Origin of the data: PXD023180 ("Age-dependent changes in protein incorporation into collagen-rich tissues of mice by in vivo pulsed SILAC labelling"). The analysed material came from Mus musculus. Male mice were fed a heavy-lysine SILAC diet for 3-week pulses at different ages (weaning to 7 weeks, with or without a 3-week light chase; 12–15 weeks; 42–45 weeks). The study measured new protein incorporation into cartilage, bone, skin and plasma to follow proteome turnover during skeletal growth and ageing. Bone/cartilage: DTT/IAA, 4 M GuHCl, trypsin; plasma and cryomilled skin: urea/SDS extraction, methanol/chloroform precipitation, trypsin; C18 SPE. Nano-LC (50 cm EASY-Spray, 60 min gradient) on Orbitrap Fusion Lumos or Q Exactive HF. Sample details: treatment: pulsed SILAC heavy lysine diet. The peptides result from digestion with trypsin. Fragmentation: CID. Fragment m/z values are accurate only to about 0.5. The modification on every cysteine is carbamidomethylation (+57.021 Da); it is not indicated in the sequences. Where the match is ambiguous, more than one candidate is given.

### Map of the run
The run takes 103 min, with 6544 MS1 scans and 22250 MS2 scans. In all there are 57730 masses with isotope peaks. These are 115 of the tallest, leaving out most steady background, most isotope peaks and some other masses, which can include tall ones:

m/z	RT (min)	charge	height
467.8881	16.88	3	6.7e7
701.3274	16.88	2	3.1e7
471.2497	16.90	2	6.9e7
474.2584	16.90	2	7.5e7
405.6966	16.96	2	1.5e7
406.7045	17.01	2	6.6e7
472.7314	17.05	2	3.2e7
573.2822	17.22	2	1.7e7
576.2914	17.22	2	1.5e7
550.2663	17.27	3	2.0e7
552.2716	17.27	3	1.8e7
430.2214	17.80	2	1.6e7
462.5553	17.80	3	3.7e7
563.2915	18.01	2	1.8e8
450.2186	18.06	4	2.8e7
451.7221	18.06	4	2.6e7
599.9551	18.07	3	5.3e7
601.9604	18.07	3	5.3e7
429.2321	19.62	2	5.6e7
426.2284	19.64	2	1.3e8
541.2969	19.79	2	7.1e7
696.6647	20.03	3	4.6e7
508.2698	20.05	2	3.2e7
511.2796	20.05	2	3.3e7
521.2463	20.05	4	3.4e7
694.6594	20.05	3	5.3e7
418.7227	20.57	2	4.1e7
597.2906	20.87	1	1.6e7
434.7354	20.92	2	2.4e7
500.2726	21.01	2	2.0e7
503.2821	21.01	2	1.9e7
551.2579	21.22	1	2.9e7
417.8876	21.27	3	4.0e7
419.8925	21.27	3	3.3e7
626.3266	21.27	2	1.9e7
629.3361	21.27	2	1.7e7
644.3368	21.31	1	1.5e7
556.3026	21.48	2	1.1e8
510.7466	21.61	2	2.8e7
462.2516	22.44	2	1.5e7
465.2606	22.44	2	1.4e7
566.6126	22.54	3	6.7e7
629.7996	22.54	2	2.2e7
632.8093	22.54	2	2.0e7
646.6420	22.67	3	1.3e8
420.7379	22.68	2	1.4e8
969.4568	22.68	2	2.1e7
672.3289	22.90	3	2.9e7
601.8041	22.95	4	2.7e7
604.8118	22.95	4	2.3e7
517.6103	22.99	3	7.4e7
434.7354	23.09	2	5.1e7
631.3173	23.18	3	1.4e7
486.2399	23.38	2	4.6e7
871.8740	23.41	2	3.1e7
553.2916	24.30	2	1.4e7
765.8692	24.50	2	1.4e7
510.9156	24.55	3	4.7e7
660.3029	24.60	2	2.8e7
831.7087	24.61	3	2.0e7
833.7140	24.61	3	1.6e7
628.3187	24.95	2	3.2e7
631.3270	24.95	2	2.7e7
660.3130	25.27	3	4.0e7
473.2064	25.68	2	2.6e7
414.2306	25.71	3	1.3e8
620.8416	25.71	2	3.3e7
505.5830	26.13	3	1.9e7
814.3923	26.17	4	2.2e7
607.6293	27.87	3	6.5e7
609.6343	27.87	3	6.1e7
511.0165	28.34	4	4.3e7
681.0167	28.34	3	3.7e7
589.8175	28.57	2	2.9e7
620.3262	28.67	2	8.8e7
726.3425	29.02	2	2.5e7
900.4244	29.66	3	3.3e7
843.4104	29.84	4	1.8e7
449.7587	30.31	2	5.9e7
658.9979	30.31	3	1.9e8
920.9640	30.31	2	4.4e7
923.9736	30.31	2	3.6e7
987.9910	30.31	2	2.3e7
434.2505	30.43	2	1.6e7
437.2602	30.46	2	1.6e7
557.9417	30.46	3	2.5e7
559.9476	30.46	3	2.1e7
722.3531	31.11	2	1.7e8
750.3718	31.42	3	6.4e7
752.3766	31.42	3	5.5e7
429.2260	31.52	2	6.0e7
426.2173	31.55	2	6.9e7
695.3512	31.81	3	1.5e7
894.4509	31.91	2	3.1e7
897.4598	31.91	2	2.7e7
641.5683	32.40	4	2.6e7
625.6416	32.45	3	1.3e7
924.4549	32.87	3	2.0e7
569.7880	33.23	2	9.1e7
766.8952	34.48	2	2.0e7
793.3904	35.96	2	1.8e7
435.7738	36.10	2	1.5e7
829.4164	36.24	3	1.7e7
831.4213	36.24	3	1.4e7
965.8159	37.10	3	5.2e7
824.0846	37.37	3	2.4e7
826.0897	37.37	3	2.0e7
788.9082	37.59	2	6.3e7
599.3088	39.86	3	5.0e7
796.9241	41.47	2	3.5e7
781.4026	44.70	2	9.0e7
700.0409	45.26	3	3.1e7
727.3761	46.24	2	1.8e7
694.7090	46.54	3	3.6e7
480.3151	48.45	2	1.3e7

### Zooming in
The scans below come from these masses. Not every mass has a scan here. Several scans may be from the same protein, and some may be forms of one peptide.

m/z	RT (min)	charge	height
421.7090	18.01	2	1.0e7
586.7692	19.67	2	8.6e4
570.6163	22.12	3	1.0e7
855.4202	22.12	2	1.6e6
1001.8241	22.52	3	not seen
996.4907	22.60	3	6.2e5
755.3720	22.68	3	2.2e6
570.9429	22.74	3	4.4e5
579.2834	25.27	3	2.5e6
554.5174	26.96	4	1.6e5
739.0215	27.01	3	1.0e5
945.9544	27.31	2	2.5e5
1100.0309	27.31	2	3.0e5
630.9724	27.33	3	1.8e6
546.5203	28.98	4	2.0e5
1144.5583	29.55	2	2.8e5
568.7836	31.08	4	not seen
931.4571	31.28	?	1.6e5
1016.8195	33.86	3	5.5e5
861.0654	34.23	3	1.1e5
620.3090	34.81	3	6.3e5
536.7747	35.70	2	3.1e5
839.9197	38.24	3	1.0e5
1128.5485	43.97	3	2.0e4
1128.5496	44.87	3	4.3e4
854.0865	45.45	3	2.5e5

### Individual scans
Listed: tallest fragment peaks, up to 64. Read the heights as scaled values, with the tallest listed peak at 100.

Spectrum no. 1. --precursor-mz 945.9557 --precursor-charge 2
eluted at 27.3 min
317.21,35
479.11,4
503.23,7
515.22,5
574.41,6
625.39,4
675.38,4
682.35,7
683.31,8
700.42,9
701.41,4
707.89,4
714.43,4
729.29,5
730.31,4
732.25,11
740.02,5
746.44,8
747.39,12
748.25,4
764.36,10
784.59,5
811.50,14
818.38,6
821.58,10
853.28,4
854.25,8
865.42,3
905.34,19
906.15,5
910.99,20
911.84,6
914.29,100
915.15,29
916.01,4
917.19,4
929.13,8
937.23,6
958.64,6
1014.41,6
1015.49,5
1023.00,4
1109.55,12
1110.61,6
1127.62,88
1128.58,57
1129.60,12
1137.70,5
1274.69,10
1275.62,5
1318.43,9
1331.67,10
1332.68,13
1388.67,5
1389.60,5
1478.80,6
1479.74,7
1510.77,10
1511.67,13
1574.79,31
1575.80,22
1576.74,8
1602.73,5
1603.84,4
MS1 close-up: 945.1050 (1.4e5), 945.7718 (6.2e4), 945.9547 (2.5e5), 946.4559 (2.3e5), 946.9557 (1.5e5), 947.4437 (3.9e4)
Assignments: y(3) = 317.21 | y(5) = 503.23 | y(6) = 574.41 | y(7) = 675.38 | y(8) = 732.25 | y(15)^2+ = 740.02 | b(8)-18 = 746.44 | b(8)-17 = 747.39 | b(8)-17 iso1 = 748.25 | b(8) = 764.36 | b(11)-17 = 1014.41 | b(11)-17 iso1 = 1015.49 | y(12)-18 = 1109.55 | y(12) = 1127.62 | y(12) iso1 = 1128.58 | y(13) = 1274.69 | y(13) iso1 = 1275.62 | y(14) = 1331.67 | b(15) = 1388.67 | b(15) iso1 = 1389.60 | y(15) = 1478.80 | b(17) = 1574.79 | b(17) iso1 = 1575.80
Best candidate: GQAGVM(+15.99)GFP(+15.99)GPKGTAGEP(+15.99)GK, probability 70%; alternatively something unlisted, probability 30%
Protein: Collagen alpha-1(I) chain (Col1a1, P11087), if the peptide is right

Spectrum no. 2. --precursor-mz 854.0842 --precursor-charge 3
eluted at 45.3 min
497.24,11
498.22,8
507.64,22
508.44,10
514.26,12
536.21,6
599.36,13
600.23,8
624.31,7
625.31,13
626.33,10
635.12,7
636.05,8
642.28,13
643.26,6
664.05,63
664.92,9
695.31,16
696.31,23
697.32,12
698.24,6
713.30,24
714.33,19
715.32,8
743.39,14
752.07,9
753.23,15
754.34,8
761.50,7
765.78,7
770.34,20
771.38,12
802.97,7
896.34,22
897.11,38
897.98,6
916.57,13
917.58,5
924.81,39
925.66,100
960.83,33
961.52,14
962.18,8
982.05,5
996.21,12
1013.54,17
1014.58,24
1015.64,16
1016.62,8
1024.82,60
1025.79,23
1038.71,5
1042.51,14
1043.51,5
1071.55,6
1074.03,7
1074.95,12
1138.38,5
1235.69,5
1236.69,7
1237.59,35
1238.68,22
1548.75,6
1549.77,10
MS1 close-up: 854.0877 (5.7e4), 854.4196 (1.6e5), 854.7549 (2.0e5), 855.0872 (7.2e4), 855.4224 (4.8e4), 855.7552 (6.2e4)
Assignments: b(6)-17 = 497.24 | b(6) = 514.26 | y(7) = 599.36 | b(8)-18 = 624.31 | b(8)-17 = 625.31 | y(14)^2+ = 635.12 | b(8) = 642.28 | b(8) iso1 = 643.26 | b(17)^2+ or b(9)-18 = 695.31 | b(9)-17 = 696.31 | b(9)-17 iso1 = 697.32 | b(9) = 713.30 | b(10) = 770.34 | b(10) iso1 = 771.38 | y(20)^2+ = 896.34 | y(10) = 916.57 | y(10) iso1 = 917.58 | y(21)^2+ = 924.81 | y(11) = 1013.54 | b(15) = 1235.69
Best candidate: GNDGAVGAAGPP(+15.99)GPTGPTGPP(+15.99)GFPGAVGAK, probability 35%; alternatively something unlisted, probability 65%
Protein: Collagen alpha-1(I) chain (Col1a1, P11087), if the peptide is right

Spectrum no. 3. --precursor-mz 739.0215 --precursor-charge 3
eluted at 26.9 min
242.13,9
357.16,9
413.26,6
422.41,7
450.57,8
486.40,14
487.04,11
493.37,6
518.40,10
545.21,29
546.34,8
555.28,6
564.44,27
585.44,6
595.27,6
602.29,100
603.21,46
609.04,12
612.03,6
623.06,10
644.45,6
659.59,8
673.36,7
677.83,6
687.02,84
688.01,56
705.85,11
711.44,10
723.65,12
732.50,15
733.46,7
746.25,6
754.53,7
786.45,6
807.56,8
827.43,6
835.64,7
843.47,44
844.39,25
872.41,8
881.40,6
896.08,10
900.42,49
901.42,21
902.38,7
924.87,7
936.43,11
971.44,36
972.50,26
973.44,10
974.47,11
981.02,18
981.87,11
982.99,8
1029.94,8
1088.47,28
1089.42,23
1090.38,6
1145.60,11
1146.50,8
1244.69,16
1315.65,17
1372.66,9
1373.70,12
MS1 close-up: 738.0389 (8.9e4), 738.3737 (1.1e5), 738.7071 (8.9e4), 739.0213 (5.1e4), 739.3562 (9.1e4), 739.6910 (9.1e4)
Assignments: y(8)^2+ = 422.41 | y(10)^2+ = 486.40 | y(5) = 545.21 | y(5) iso1 = 546.34 | y(12)-18^2+ = 555.28 | y(12)^2+ or b(13)-18^2+ = 564.44 | b(7) = 585.44 | y(6) = 602.29 | y(6) iso1 = 603.21 | b(14)^2+ = 623.06 | y(20)^3+ = 644.45 | b(16)^2+ = 687.02 | b(8) = 732.50 | b(8) iso1 = 733.46 | y(8) = 843.47 | y(9) = 900.42 | y(9) iso1 = 901.42 | y(10) = 971.44 | y(10) iso1 = 972.50 | b(12) = 1088.47 | b(12) iso1 = 1089.42 | b(13) = 1145.60 | b(13) iso1 = 1146.50 | b(14) = 1244.69 | b(15) = 1315.65 | b(16) = 1372.66
Best candidate: GGP(+15.99)GSRGFP(+15.99)GADGVAGP(+15.99)KGPSGER, probability 65%; alternatively something unlisted, probability 35%
Protein: Collagen alpha-1(I) chain (Col1a1, P11087), if the peptide is right

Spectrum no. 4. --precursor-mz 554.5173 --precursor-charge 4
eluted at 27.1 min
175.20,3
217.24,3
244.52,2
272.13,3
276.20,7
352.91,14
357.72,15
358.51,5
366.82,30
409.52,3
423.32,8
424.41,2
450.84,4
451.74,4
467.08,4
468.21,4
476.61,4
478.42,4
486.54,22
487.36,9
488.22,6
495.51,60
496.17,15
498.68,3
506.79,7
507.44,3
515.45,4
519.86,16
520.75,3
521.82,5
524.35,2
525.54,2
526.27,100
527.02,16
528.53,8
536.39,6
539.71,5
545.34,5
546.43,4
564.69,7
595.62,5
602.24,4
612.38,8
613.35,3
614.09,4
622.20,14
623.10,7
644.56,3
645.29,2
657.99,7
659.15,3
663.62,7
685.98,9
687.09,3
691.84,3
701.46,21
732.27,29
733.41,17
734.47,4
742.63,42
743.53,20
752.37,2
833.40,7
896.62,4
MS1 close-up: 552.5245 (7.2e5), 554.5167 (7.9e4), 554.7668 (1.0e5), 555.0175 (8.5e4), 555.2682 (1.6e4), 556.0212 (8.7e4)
Assignments: y(1) = 175.20 | b(8)^2+ = 366.82 | y(10)^2+ = 486.54 | y(16)^3+ = 495.51 | y(5) = 545.34 | y(6) = 602.24 | y(13)^2+ = 622.20 | y(15)^2+ = 685.98 | b(8) = 732.27 | b(8) iso1 = 733.41 | y(16)^2+ = 742.63
Best candidate: GGP(+15.99)GSRGFP(+15.99)GADGVAGP(+15.99)KGPSGER, probability 65%; alternatively something unlisted, probability 35%
Protein: Collagen alpha-1(I) chain (Col1a1, P11087), if the peptide is right

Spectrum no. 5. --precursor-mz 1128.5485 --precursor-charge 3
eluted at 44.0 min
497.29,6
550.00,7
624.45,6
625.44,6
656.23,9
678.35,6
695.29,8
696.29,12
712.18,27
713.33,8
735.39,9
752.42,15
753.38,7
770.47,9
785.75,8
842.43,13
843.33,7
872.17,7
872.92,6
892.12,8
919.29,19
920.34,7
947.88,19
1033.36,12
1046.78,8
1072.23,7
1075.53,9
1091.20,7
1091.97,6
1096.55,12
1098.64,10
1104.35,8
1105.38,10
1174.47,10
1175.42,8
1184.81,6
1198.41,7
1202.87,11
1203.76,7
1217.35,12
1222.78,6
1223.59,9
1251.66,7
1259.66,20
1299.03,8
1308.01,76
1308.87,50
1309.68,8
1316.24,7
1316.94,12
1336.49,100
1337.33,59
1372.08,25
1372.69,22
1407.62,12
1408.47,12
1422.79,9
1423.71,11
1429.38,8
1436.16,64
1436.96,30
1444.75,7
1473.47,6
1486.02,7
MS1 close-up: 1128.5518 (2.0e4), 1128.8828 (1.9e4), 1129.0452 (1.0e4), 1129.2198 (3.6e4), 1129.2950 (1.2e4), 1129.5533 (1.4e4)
Assignments: b(6)-17 = 497.29 | y(12)^2+ = 550.00 | y(7) = 656.23 | b(9)-18 or b(17)^2+ = 695.29 | b(9)-17 = 696.29 | y(16)^2+ = 712.18 | b(10)-18 = 752.42 | b(10) = 770.47 | y(9) = 842.43 | y(9) iso1 = 843.33 | y(29)^3+ = 872.17 | y(20)^2+ = 919.29 | y(21)^2+ = 947.88 | y(36)^3+ = 1033.36 | y(23)^2+ = 1046.78 | y(24)^2+ = 1075.53 | y(12) = 1098.64 | y(26)^2+ = 1174.47 | y(27)^2+ = 1202.87 | y(14)-17 = 1251.66 | y(29)^2+ = 1308.01 | y(30)^2+ = 1336.49 | y(31)^2+ = 1372.08 | b(17)-17 = 1372.69 | y(32)^2+ = 1407.62 | y(16) = 1422.79 | y(33)^2+ = 1436.16
Best candidate: GNDGAVGAAGPP(+15.99)GPTGPTGPP(+15.99)GFPGAVGAKGEAGPQGAR, probability 30%; alternatively something unlisted, probability 70%
Protein: Collagen alpha-1(I) chain (Col1a1, P11087), if the peptide is right

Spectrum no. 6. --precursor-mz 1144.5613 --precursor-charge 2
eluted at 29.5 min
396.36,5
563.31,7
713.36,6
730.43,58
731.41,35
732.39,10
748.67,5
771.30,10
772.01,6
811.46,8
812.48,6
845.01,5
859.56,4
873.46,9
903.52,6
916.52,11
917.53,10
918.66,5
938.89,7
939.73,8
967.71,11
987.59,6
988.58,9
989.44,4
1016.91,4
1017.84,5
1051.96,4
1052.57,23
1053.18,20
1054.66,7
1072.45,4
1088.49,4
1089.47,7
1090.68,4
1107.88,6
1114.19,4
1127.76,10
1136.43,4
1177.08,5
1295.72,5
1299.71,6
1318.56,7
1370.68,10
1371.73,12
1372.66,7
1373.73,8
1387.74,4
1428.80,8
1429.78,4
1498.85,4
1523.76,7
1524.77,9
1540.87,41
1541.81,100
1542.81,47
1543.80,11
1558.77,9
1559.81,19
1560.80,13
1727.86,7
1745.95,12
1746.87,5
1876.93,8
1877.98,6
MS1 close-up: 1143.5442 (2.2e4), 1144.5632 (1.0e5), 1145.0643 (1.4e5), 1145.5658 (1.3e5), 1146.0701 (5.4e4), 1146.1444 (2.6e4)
Assignments: b(5)-17 = 396.36 | y(7)-17 = 713.36 | y(7) = 730.43 | y(7) iso1 = 731.41 | y(8) = 859.56 | y(9) = 916.52 | y(22)^2+ = 1051.96 | y(11) = 1088.49 | y(14) = 1370.68 | b(15) = 1372.66 | y(16)-17 = 1523.76 | y(16) = 1540.87 | b(17)-17 = 1541.81 | b(17)-17 iso1 = 1542.81 | b(17) = 1558.77 | y(18)-17 = 1727.86
Best candidate: GQAGVMGFP(+15.99)GPKGTAGEP(+15.99)GKAGER, probability 40%; alternatively something unlisted, probability 60%
Protein: Collagen alpha-1(I) chain (Col1a1, P11087), if the peptide is right

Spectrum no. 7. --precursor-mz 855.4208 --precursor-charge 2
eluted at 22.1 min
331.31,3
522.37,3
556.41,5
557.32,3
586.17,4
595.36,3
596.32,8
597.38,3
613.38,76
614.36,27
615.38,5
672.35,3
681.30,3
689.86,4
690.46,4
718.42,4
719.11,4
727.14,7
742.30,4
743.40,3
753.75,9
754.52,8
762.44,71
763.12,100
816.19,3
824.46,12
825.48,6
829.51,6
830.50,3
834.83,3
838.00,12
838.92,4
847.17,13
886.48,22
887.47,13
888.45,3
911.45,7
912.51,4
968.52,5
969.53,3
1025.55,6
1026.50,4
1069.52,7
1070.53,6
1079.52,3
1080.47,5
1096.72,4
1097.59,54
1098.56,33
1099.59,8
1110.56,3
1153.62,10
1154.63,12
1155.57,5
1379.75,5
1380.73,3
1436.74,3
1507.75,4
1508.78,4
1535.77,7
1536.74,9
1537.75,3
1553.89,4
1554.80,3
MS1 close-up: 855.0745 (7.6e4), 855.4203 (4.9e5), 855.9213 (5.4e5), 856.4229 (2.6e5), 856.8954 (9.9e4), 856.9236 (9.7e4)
Assignments: y(3) = 331.31 | b(6)-18 = 522.37 | y(5) = 556.41 | y(6)-18 = 595.36 | y(6)-17 = 596.32 | y(6) = 613.38 | y(6) iso1 = 614.36 | y(7) = 742.30 | y(16)^2+ = 762.44 | b(9) = 824.46 | b(9) iso1 = 825.48 | y(8) = 829.51 | y(8) iso1 = 830.50 | prec-17^2+ = 847.17 | y(9) = 886.48 | y(9) iso1 = 887.47 | b(11) = 968.52 | b(11) iso1 = 969.53 | y(10)-17 = 1025.55 | y(10)-17 iso1 = 1026.50 | a(12) = 1069.52 | b(12)-18 = 1079.52 | b(12)-17 = 1080.47 | b(12) = 1097.59 | b(12) iso1 = 1098.56 | y(12)-17 = 1153.62 | b(13) = 1154.63 | b(13) iso1 = 1155.57 | b(15) = 1379.75 | b(15) iso1 = 1380.73 | b(16) = 1436.74 | a(17) = 1507.75 | b(17) = 1535.77
Best candidate: GEAGPQGARGSEGPQGVR, probability 99%
Protein: Collagen alpha-1(I) chain (Col1a1, P11087)

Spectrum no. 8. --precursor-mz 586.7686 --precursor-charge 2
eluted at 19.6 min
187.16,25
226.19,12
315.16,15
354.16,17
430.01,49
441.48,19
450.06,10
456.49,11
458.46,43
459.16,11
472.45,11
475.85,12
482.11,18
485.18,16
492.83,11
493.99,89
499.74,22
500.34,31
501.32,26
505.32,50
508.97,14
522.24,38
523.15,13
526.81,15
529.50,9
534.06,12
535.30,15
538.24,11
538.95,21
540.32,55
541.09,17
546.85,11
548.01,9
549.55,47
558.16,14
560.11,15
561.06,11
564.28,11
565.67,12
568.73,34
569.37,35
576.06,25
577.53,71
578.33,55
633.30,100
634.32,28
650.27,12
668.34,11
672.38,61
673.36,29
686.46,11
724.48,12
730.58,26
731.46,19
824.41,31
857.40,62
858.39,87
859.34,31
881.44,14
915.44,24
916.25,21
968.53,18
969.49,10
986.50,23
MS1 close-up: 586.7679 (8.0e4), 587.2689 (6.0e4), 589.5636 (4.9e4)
Relative to scan 7, this peptide measures about 537.30 Da lighter. Shared peaks include scan 7's b(9) and b(11). Moved by the same mass, divided by the ion's charge: scan 7's y(16)^2+ to 493.99 (y(11)^2+ here).
Assignments: b(2) = 187.16 | b(4) = 315.16 | y(9)^2+ = 430.01 | y(10)^2+ = 458.46 | y(11)^2+ = 493.99 | y(5) = 505.32 | b(6)-18 = 522.24 | b(6)-18 iso1 = 523.15 | b(6) = 540.32 | prec-18^2+ = 577.53 | y(7) = 633.30 | y(7) iso1 = 634.32 | b(8)-18 = 650.27 | b(8) = 668.34 | b(9) = 824.41 | y(9) = 858.39 | y(9) iso1 = 859.34 | b(10) = 881.44 | y(10) = 915.44 | b(11) = 968.53 | y(11) = 986.50
Best candidate: GEAGPQGARGSEG, probability 99%
Protein: Collagen alpha-1(I) chain (Col1a1, P11087)

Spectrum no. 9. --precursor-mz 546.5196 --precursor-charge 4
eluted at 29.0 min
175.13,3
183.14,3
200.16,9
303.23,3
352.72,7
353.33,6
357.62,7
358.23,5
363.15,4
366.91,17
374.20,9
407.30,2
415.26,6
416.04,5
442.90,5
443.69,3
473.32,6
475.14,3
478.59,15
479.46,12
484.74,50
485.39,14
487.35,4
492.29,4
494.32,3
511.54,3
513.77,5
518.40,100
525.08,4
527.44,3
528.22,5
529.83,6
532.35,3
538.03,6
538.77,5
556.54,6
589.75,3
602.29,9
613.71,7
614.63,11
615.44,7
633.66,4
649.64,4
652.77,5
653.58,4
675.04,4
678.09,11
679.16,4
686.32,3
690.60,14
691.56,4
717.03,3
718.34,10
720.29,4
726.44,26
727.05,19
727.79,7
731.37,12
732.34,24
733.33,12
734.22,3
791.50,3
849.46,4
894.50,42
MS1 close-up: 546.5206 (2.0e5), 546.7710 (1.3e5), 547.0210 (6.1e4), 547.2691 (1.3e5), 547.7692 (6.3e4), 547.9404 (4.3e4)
Assignments: y(1) = 175.13 | a(3) = 200.16 | b(8)^2+ = 366.91 | y(10)^2+ or y(16)-18^3+ = 478.59 | y(16)^3+ = 484.74 | y(6) = 602.29 | b(14)^2+ = 614.63 | y(15)^2+ = 678.09 | y(22)^3+ = 690.60 | y(16)^2+ = 726.44 | b(8) = 732.34 | b(8) iso1 = 733.33
Best candidate: GGP(+15.99)GSRGFPGADGVAGPKGPSGER, probability 75%; alternatively something unlisted, probability 25%
Protein: Collagen alpha-1(I) chain (Col1a1, P11087), if the peptide is right

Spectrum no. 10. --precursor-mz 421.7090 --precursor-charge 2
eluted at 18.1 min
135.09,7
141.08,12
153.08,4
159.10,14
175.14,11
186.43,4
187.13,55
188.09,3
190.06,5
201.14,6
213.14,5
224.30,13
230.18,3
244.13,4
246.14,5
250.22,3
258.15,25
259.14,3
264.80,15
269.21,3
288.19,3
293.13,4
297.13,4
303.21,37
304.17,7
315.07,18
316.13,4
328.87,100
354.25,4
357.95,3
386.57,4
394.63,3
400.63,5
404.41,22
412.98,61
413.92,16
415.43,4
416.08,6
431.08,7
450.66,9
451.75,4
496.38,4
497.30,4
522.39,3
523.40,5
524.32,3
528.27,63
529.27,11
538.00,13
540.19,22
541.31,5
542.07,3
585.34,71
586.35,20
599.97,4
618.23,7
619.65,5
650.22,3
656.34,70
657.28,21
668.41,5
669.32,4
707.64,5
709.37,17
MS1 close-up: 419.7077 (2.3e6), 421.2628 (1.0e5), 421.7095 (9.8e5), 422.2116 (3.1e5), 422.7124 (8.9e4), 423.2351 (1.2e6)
Against scan 8, this peptide measures about 330.12 Da lighter. Shared peaks include scan 8's b(2), b(4), b(6) and b(8). Shifted by that mass, divided by the ion's charge: scan 8's y(5) to 175.14 (y(1) here), y(7) to 303.21 (y(3) here), y(9) to 528.27 (y(5) here), y(9)^2+ to 264.80 (y(5)^2+ here), y(10) to 585.34 (y(6) here).
Assignments: a(2) = 159.10 | y(1) = 175.14 | b(2) = 187.13 | a(3) = 230.18 | y(2) = 246.14 | b(3) = 258.15 | y(5)^2+ = 264.80 | b(4)-18 = 297.13 | y(3) = 303.21 | b(4) = 315.07 | y(7)^2+ = 328.87 | prec-18^2+ = 412.98 | y(5) = 528.27 | y(5) iso1 = 529.27 | b(6) = 540.19 | b(6) iso1 = 541.31 | y(6) = 585.34 | y(6) iso1 = 586.35 | b(8)-18 = 650.22 | y(7) = 656.34 | y(7) iso1 = 657.28 | b(8) = 668.41
Best candidate: GEAGPQGAR, probability 99%
Protein: Collagen alpha-1(I) chain (Col1a1, P11087)

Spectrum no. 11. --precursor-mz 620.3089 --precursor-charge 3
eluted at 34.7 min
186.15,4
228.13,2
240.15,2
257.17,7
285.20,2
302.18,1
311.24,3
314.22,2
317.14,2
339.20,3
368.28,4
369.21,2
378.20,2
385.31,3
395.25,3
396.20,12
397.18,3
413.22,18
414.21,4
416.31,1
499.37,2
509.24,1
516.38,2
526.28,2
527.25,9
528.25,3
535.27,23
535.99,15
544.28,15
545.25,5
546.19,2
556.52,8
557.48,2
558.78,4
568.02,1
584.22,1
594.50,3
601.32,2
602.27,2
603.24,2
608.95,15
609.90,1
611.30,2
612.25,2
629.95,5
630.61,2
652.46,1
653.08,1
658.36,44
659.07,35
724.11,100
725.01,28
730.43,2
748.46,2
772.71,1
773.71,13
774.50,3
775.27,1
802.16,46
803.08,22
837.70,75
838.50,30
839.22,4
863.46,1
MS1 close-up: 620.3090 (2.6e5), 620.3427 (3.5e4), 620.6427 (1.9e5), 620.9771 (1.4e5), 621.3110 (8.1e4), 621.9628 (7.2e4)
Assignments: b(3) = 257.17 | b(4) = 314.22 | b(5)-18 = 395.25 | b(5)-17 = 396.20 | b(5)-17 iso1 = 397.18 | b(5) = 413.22 | b(5) iso1 = 414.21 | b(6)-18 = 526.28 | b(6)-17 = 527.25 | b(6)-17 iso1 = 528.25 | y(17)^3+ = 535.27 | b(6) = 544.28 | b(6) iso1 = 545.25 | y(12)^2+ = 556.52 | b(7) = 601.32 | y(13)^2+ = 629.95 | y(14)^2+ = 658.36 | y(15)^2+ = 724.11 | b(8) = 748.46 | y(16)^2+ = 773.71 | y(17)^2+ = 802.16 | y(18)^2+ = 837.70
Best candidate: GQAGVMGFPGPKGTAGEP(+15.99)GK, probability 40%; alternatively GQAGVMGFP(+15.99)GPKGTAGEPGK, probability 30%; alternatively something unlisted, probability 30%
Too few site-determining ions to place the modification firmly.
Protein: Collagen alpha-1(I) chain (Col1a1, P11087), if the peptide is right

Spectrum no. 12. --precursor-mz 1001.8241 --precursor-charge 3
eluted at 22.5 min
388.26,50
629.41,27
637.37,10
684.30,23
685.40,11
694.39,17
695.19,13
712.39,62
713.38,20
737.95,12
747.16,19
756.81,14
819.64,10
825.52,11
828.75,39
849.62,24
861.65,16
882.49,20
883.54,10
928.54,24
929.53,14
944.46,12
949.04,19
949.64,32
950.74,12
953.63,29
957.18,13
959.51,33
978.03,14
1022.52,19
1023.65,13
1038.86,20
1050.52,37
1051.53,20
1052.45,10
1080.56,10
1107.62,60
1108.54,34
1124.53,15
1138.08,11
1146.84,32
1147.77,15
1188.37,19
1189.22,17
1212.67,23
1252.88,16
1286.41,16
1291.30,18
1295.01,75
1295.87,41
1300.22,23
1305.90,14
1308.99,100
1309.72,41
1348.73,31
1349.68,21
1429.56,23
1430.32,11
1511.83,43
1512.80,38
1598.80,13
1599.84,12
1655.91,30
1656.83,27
Assignments: y(4) = 388.26 | y(7) = 629.41 | b(8)-18 or b(16)-18^2+ = 694.39 | b(8) = 712.39 | b(8) iso1 = 713.38 | b(17)-18^2+ = 737.95 | b(17)^2+ = 747.16 | y(16)^2+ = 756.81 | y(18)-18^2+ = 819.64 | b(9) = 825.52 | y(18)^2+ = 828.75 | b(10) = 882.49 | b(10) iso1 = 883.54 | y(10) = 928.54 | y(10) iso1 = 929.53 | y(20)^2+ = 949.04 | a(12) = 1022.52 | b(23)^2+ = 1038.86 | b(12) = 1050.52 | b(12) iso1 = 1051.53 | b(13) = 1107.62 | b(13) iso1 = 1108.54 | y(25)^2+ = 1146.84 | b(26)^2+ = 1188.37 | y(13) = 1212.67 | b(29)^2+ = 1308.99 | b(15) = 1348.73 | b(15) iso1 = 1349.68 | b(32)^2+ = 1429.56 | y(16) = 1511.83 | y(16) iso1 = 1512.80 | y(17) = 1598.80 | y(17) iso1 = 1599.84 | y(18) = 1655.91 | y(18) iso1 = 1656.83
Best candidate: GPSGERGAP(+15.99)GPAGP(+15.99)KGSP(+15.99)GEAGRP(+15.99)GEAGLP(+15.99)GAK, probability 40%; alternatively something unlisted, probability 60%
Protein: Collagen alpha-1(I) chain (Col1a1, P11087), if the peptide is right

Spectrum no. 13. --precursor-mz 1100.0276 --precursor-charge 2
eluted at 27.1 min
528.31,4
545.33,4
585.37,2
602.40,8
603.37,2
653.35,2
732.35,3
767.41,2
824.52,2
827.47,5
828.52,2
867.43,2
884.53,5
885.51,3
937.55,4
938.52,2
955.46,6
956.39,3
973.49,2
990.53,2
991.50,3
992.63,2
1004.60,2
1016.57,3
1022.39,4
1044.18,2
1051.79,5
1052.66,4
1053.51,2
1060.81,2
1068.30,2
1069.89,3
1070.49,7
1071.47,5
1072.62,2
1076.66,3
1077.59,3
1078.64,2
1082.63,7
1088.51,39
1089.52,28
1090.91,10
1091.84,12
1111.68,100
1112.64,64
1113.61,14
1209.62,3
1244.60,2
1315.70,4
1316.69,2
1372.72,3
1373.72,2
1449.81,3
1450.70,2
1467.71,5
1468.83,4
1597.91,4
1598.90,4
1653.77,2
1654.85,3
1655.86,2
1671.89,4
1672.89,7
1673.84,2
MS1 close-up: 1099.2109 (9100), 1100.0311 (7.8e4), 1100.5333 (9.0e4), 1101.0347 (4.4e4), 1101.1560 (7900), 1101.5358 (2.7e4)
Assignments: y(5) = 545.33 | y(6) = 602.40 | y(6) iso1 = 603.37 | b(8) = 732.35 | y(10)-18 = 937.55 | b(11) = 973.49 | b(12)-18 = 1070.49 | b(12) = 1088.51 | b(12) iso1 = 1089.52 | prec-18^2+ = 1090.91 | prec-17^2+ = 1091.84 | y(12) = 1111.68 | y(12) iso1 = 1112.64 | y(13)-17 = 1209.62 | b(14) = 1244.60 | b(15) = 1315.70 | b(15) iso1 = 1316.69 | b(16) = 1372.72 | b(16) iso1 = 1373.72 | y(16)-18 = 1449.81 | y(16) = 1467.71 | y(16) iso1 = 1468.83 | y(18)-18 = 1653.77 | y(18) = 1671.89
Best candidate: GGP(+15.99)GSRGFP(+15.99)GADGVAGPKGPSGER, probability 35%; alternatively something unlisted, probability 65%
Protein: Collagen alpha-1(I) chain (Col1a1, P11087), if the peptide is right

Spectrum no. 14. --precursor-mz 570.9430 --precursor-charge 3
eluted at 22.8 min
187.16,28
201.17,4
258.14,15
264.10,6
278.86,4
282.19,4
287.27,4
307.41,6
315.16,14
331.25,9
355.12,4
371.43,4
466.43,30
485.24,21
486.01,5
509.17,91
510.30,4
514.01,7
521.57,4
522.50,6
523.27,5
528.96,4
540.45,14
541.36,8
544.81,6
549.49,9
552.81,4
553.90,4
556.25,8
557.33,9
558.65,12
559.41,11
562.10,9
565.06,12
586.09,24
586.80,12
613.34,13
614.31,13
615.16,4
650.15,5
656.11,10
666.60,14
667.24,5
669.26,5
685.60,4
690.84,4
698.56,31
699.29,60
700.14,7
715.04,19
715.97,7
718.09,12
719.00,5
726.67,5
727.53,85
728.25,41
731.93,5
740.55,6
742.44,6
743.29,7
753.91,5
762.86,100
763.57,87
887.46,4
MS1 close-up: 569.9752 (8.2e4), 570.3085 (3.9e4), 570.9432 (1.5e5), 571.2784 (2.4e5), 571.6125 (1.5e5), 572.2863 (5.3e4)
Relative to scan 7, this peptide measures about 0.98 Da heavier. The peaks in common include that scan's y(3), y(5), y(6), y(7) and y(16)^2+.
Assignments: b(2) = 187.16 | b(3) = 258.14 | b(4) = 315.16 | y(3) = 331.25 | y(14)^3+ = 466.43 | b(11)^2+ = 485.24 | y(16)^3+ = 509.17 | y(5) = 556.25 | y(11)^2+ = 557.33 | prec-18^3+ = 565.06 | y(12)^2+ = 586.09 | y(6) = 613.34 | b(8) = 669.26 | y(14)^2+ = 699.29 | y(15)^2+ = 727.53 | y(7) = 742.44 | y(16)^2+ = 762.86
Best candidate: GEAGPQ(+0.98)GARGSEGPQGVR, probability 80%; alternatively something unlisted, probability 20%
Protein: Collagen alpha-1(I) chain (Col1a1, P11087), if the peptide is right

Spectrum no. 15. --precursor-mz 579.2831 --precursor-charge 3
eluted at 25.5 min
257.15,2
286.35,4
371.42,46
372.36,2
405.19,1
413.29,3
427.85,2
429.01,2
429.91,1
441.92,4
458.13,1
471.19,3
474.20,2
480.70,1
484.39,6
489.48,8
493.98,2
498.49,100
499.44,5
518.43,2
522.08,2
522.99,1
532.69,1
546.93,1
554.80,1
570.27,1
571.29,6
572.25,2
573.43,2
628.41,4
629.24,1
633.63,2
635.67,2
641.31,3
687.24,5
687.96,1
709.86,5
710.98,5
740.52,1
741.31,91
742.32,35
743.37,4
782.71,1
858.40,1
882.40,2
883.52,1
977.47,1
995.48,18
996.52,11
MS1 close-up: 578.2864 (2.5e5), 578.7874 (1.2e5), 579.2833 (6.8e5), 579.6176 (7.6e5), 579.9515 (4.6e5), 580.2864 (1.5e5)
Assignments: y(7)^2+ = 371.42 | b(9)^2+ = 413.29 | y(8)^2+ = 427.85 | b(10)^2+ = 441.92 | b(5) = 471.19 | b(11)-18^2+ = 489.48 | b(11)^2+ = 498.49 | y(5) = 571.29 | y(5) iso1 = 572.25 | y(6) = 628.41 | y(6) iso1 = 629.24 | b(7) = 641.31 | y(7) = 741.31 | y(7) iso1 = 742.32 | b(10) = 882.40 | b(11) = 995.48 | b(11) iso1 = 996.52
Best candidate: GARGEP(+15.99)GPSGLP(+15.99)GPP(+15.99)GER, probability 70%; alternatively something unlisted, probability 30%
Protein: Collagen alpha-1(I) chain (Col1a1, P11087), if the peptide is right

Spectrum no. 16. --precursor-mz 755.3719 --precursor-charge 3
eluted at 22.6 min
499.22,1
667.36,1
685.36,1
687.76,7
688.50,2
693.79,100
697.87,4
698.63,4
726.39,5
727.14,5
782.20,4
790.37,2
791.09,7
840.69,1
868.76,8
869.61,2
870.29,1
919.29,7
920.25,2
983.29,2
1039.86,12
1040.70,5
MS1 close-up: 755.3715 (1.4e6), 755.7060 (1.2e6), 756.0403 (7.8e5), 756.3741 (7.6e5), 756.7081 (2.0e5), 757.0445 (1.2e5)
Assignments: b(8) = 685.36 | y(22)^3+ = 693.79 | y(14)^2+ = 697.87 | y(15)^2+ = 726.39 | y(16)^2+ = 790.37 | y(18)^2+ = 868.76 | y(19)^2+ = 919.29 | y(22)^2+ = 1039.86
Best candidate: GEP(+15.99)GATGVQGPP(+15.99)GPAGEEGKRGAR, probability 35%; alternatively something unlisted, probability 65%
Protein: Collagen alpha-1(I) chain (Col1a1, P11087), if the peptide is right

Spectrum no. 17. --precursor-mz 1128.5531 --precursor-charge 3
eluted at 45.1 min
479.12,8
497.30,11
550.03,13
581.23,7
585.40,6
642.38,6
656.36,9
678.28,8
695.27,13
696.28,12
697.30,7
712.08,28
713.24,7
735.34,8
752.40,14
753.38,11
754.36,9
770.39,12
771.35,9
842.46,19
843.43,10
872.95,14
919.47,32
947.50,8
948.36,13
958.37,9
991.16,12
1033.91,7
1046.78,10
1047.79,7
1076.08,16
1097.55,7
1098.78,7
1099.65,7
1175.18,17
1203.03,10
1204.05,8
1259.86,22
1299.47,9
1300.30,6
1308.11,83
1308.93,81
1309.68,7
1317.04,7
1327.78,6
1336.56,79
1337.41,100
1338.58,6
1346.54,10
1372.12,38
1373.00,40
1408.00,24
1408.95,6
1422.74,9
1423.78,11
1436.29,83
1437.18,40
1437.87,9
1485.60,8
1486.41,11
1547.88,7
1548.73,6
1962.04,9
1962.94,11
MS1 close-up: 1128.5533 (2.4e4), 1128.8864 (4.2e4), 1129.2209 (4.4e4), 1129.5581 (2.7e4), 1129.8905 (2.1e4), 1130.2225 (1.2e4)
Assignments: b(6)-17 = 497.30 | y(12)^2+ = 550.03 | y(6) = 585.40 | b(8) = 642.38 | y(7) = 656.36 | b(9)-18 = 695.27 | y(16)^2+ = 712.08 | b(10)-18 = 752.40 | b(10) = 770.39 | y(9) = 842.46 | y(9) iso1 = 843.43 | y(20)^2+ = 919.47 | y(21)^2+ = 947.50 | y(23)^2+ = 1046.78 | y(27)^2+ = 1203.03 | y(29)^2+ = 1308.11 | y(30)^2+ = 1336.56 | y(31)^2+ = 1372.12 | y(16) = 1422.74 | y(34)^2+ = 1485.60 | b(19) = 1547.88 | b(19) iso1 = 1548.73 | b(23) = 1962.04 | b(23) iso1 = 1962.94
Best candidate: GNDGAVGAAGPP(+15.99)GPTGPTGPP(+15.99)GFPGAVGAKGEAGPQGAR, probability 30%; alternatively something unlisted, probability 70%
Protein: Collagen alpha-1(I) chain (Col1a1, P11087), if the peptide is right

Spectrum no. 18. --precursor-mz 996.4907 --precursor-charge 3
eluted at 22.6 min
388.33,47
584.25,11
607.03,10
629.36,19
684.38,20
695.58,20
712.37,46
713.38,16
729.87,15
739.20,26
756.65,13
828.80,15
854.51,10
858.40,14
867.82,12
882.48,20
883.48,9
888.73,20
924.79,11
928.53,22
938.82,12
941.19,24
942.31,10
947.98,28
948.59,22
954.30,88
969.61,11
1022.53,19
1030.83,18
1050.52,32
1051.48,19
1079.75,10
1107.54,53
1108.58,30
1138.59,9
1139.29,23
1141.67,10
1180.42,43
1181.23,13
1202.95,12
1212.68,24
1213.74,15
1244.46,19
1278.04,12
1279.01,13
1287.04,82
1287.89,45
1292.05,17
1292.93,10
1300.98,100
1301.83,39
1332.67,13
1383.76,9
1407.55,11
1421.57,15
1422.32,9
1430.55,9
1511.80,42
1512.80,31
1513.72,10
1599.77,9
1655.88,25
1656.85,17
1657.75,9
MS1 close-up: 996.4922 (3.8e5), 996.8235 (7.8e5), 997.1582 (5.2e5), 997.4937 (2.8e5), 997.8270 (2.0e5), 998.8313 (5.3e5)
Assignments: y(4) = 388.33 | b(6) = 584.25 | y(13)^2+ = 607.03 | y(7) = 629.36 | a(8) = 684.38 | b(16)^2+ = 695.58 | b(8) = 712.37 | b(8) iso1 = 713.38 | b(17)-18^2+ = 729.87 | b(17)^2+ = 739.20 | y(16)^2+ = 756.65 | y(18)^2+ = 828.80 | y(28)^3+ or a(10) = 854.51 | b(10) = 882.48 | b(10) iso1 = 883.48 | b(20)^2+ = 888.73 | y(10) = 928.53 | y(20)^2+ = 941.19 | b(32)^3+ = 947.98 | y(21)^2+ = 969.61 | b(23)^2+ = 1030.83 | b(12) = 1050.52 | b(12) iso1 = 1051.48 | b(13) = 1107.54 | b(13) iso1 = 1108.58 | y(25)^2+ = 1138.59 | y(12) = 1141.67 | b(26)^2+ = 1180.42 | y(27)^2+ = 1202.95 | y(13) = 1212.68 | y(13) iso1 = 1213.74 | b(28)^2+ = 1244.46 | b(29)^2+ = 1300.98 | b(15) = 1332.67 | b(32)^2+ = 1421.57 | y(16) = 1511.80 | y(16) iso1 = 1512.80 | y(18) = 1655.88 | y(18) iso1 = 1656.85
Best candidate: GPSGERGAP(+15.99)GPAGPKGSP(+15.99)GEAGRP(+15.99)GEAGLP(+15.99)GAK, probability 40%; alternatively something unlisted, probability 60%
Protein: Collagen alpha-1(I) chain (Col1a1, P11087), if the peptide is right

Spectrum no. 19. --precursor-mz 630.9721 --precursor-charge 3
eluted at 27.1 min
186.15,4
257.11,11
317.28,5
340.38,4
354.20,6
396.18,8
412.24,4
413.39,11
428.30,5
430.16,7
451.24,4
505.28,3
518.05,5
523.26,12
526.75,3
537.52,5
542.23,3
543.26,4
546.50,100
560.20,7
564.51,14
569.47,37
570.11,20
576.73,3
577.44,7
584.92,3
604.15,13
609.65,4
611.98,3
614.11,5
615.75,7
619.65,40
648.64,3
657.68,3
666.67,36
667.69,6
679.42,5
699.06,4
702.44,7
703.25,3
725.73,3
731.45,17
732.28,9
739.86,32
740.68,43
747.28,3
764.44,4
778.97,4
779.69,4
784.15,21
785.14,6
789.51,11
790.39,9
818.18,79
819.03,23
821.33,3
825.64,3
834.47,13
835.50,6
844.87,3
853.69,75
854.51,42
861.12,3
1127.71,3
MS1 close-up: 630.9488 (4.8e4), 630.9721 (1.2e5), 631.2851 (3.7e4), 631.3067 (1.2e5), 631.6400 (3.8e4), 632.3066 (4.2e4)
Assignments: b(3) = 257.11 | y(3) = 317.28 | b(5)-17 = 396.18 | b(5) = 413.39 | b(6)-18 = 542.23 | b(6)-17 = 543.26 | b(6) = 560.20 | y(12)^2+ = 564.51 | y(18)^3+ = 569.47 | y(14)^2+ = 666.67 | y(15)^2+ = 739.86 | b(8)-17 = 747.28 | b(8) = 764.44 | y(16)^2+ = 789.51 | y(17)^2+ = 818.18 | y(18)^2+ = 853.69 | y(12) = 1127.71
Best candidate: GQAGVM(+15.99)GFP(+15.99)GPKGTAGEP(+15.99)GK, probability 55%; alternatively GQAGVM(+15.99)GFP(+15.99)GP(+15.99)KGTAGEPGK, probability 10%; alternatively GQAGVM(+15.99)GFPGP(+15.99)KGTAGEP(+15.99)GK, probability 5%; alternatively something unlisted, probability 30%
Too few site-determining ions to place the modification firmly.
Protein: Collagen alpha-1(I) chain (Col1a1, P11087), if the peptide is right

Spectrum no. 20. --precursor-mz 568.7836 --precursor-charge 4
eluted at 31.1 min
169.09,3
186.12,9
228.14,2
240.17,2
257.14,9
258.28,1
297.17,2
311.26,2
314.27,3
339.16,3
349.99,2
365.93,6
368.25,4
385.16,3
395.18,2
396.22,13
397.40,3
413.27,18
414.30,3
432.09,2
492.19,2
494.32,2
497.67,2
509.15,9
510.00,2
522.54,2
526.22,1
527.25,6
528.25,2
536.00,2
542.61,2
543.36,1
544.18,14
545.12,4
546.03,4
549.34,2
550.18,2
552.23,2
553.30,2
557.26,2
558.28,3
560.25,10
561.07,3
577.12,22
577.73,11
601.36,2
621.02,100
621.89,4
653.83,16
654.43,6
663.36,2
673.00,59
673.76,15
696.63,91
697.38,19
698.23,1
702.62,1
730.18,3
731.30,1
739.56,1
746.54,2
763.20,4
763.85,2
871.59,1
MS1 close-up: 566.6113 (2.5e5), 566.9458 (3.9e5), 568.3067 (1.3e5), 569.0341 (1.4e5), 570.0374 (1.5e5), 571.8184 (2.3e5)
Assignments: b(2)-17 = 169.09 | b(2) = 186.12 | b(3) = 257.14 | b(4) = 314.27 | b(5)-18 = 395.18 | b(5)-17 = 396.22 | b(5)-17 iso1 = 397.40 | b(5) = 413.27 | y(4) = 432.09 | y(10)^2+ = 494.32 | y(16)^3+ = 509.15 | b(6)-17 = 527.25 | b(6)-17 iso1 = 528.25 | b(6) = 544.18 | b(6) iso1 = 545.12 | y(5) = 560.25 | y(5) iso1 = 561.07 | y(18)^3+ = 577.12 | y(19)^3+ = 621.02 | y(20)^3+ = 653.83 | y(21)^3+ = 673.00 | y(22)^3+ = 696.63
Best candidate: GQAGVMGFPGPKGTAGEP(+15.99)GKAGER, probability 65%; alternatively something unlisted, probability 35%
Protein: Collagen alpha-1(I) chain (Col1a1, P11087), if the peptide is right

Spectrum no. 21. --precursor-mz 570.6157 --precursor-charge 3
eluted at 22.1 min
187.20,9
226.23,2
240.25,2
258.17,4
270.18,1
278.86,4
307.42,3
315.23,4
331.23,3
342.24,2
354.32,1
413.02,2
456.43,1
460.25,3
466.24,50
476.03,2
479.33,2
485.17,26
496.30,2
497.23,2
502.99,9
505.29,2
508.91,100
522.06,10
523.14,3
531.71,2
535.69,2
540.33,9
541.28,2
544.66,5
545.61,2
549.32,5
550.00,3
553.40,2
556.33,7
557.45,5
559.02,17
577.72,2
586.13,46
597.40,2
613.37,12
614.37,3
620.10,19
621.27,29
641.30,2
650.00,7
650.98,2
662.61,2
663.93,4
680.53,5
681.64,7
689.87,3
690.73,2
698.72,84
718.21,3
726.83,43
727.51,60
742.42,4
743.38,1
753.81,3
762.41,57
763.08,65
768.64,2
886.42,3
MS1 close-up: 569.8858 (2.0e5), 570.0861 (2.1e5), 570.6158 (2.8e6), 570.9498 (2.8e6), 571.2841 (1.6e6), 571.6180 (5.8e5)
The same neutral mass as scan 7, in a different charge state and at about the same time. Shared peaks include scan 7's y(3), y(5), y(6), y(7), y(9) and y(16)^2+.
Assignments: b(2) = 187.20 | b(3) = 258.17 | y(5)^2+ = 278.86 | y(6)^2+ = 307.42 | b(4) = 315.23 | y(3) = 331.23 | y(14)^3+ = 466.24 | y(15)^3+ or b(11)^2+ = 485.17 | y(16)-18^3+ or y(16)-17^3+ = 502.99 | y(16)^3+ = 508.91 | y(10)^2+ = 522.06 | b(6) = 540.33 | b(6) iso1 = 541.28 | b(12)^2+ = 549.32 | y(5) = 556.33 | y(12)^2+ = 586.13 | b(7) = 597.40 | y(6) = 613.37 | y(6) iso1 = 614.37 | y(13)^2+ = 650.00 | y(14)^2+ = 698.72 | y(15)^2+ = 726.83 | y(7) = 742.42 | y(7) iso1 = 743.38 | y(16)^2+ = 762.41 | y(9) = 886.42
Best candidate: GEAGPQGARGSEGPQGVR, probability 99%
Protein: Collagen alpha-1(I) chain (Col1a1, P11087)

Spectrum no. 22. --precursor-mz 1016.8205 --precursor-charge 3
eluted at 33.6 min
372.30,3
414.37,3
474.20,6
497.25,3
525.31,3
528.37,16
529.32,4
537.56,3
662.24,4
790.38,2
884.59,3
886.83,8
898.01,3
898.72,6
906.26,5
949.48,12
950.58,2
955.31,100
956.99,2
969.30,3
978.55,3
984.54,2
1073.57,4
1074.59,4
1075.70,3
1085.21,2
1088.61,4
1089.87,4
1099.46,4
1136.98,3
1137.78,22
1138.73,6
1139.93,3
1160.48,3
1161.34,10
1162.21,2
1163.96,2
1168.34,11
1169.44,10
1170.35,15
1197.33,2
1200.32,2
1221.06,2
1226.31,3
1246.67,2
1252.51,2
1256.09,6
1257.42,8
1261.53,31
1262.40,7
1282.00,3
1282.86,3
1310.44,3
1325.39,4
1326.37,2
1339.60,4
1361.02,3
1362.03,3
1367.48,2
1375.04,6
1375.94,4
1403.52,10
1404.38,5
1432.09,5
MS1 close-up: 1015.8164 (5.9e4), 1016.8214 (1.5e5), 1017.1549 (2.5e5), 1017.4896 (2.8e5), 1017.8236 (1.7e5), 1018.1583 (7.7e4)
Assignments: y(4) = 372.30 | y(6) = 528.37 | y(6) iso1 = 529.32 | y(10) = 884.59 | b(11) = 978.55 | b(12)-18 = 1073.57 | y(12) = 1088.61 | b(25)^2+ = 1168.34 | y(26)^2+ = 1226.31 | b(27)^2+ = 1261.53 | b(31)^2+ = 1403.52
Best candidate: GEP(+15.99)GPSGLP(+15.99)GPP(+15.99)GERGGP(+15.99)GSRGFP(+15.99)GADGVAGPK, probability 30%; alternatively something unlisted, probability 70%
Protein: Collagen alpha-1(I) chain (Col1a1, P11087), if the peptide is right

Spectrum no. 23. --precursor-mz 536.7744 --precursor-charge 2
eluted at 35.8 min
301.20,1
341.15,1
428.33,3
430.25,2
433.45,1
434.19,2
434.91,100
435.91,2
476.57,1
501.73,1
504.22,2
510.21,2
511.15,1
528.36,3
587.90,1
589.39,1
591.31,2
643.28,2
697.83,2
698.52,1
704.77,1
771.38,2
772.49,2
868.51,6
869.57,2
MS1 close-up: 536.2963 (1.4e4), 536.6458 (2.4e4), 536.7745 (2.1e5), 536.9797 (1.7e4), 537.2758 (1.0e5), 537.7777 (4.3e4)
Assignments: y(3) = 301.20 | y(10)^2+ = 434.91 | y(6) = 528.36 | y(9) = 771.38 | y(10) = 868.51 | y(10) iso1 = 869.57
Best candidate: GFPGADGVAGPK, probability 90%
Protein: Collagen alpha-1(I) chain (Col1a1, P11087)

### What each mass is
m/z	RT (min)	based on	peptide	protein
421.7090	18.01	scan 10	GEAGPQGAR	Col1a1
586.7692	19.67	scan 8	GEAGPQGARGSEG	Col1a1
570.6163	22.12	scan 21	GEAGPQGARGSEGPQGVR	Col1a1
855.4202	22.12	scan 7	GEAGPQGARGSEGPQGVR	Col1a1
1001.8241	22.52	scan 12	GPSGERGAP(+15.99)GPAGP(+15.99)KGSP(+15.99)GEAGRP(+15.99)GEAGLP(+15.99)GAK (only a guess)	Col1a1, if the peptide is right
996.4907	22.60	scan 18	GPSGERGAP(+15.99)GPAGPKGSP(+15.99)GEAGRP(+15.99)GEAGLP(+15.99)GAK (only a guess)	Col1a1, if the peptide is right
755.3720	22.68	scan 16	GEP(+15.99)GATGVQGPP(+15.99)GPAGEEGKRGAR (only a guess)	Col1a1, if the peptide is right
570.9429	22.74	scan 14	GEAGPQ(+0.98)GARGSEGPQGVR (uncertain)	Col1a1, if the peptide is right
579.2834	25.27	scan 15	GARGEP(+15.99)GPSGLP(+15.99)GPP(+15.99)GER (uncertain)	Col1a1, if the peptide is right
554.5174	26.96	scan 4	GGP(+15.99)GSRGFP(+15.99)GADGVAGP(+15.99)KGPSGER (uncertain)	Col1a1, if the peptide is right
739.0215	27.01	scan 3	GGP(+15.99)GSRGFP(+15.99)GADGVAGP(+15.99)KGPSGER (uncertain)	Col1a1, if the peptide is right
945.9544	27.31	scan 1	GQAGVM(+15.99)GFP(+15.99)GPKGTAGEP(+15.99)GK (uncertain)	Col1a1, if the peptide is right
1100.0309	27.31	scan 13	GGP(+15.99)GSRGFP(+15.99)GADGVAGPKGPSGER (only a guess)	Col1a1, if the peptide is right
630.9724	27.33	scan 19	GQAGVM(+15.99)GFP(+15.99)GPKGTAGEP(+15.99)GK (uncertain)	Col1a1, if the peptide is right
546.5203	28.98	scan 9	GGP(+15.99)GSRGFPGADGVAGPKGPSGER (uncertain)	Col1a1, if the peptide is right
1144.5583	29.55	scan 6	GQAGVMGFP(+15.99)GPKGTAGEP(+15.99)GKAGER (only a guess)	Col1a1, if the peptide is right
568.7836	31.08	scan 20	GQAGVMGFPGPKGTAGEP(+15.99)GKAGER (uncertain)	Col1a1, if the peptide is right
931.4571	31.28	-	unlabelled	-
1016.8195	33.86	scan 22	GEP(+15.99)GPSGLP(+15.99)GPP(+15.99)GERGGP(+15.99)GSRGFP(+15.99)GADGVAGPK (only a guess)	Col1a1, if the peptide is right
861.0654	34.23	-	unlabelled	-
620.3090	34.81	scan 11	GQAGVMGFPGPKGTAGEP(+15.99)GK (only a guess)	Col1a1, if the peptide is right
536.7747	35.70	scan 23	GFPGADGVAGPK	Col1a1
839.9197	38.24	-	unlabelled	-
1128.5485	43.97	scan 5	GNDGAVGAAGPP(+15.99)GPTGPTGPP(+15.99)GFPGAVGAKGEAGPQGAR (only a guess)	Col1a1, if the peptide is right
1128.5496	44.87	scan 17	GNDGAVGAAGPP(+15.99)GPTGPTGPP(+15.99)GFPGAVGAKGEAGPQGAR (only a guess)	Col1a1, if the peptide is right
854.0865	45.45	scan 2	GNDGAVGAAGPP(+15.99)GPTGPTGPP(+15.99)GFPGAVGAK (only a guess)	Col1a1, if the peptide is right

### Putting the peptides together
- Scans 7, 8, 10, 21 and 23: 4 peptides of Collagen alpha-1(I) chain (Col1a1, P11087). These scans cover residues 342-359 and 483-494 of its 1453 residues. Scans 1, 2, 3, 4, 5, 6, 9, 11, 12, 13, 14, 15, 16, 17, 18, 19, 20 and 22 may belong here too.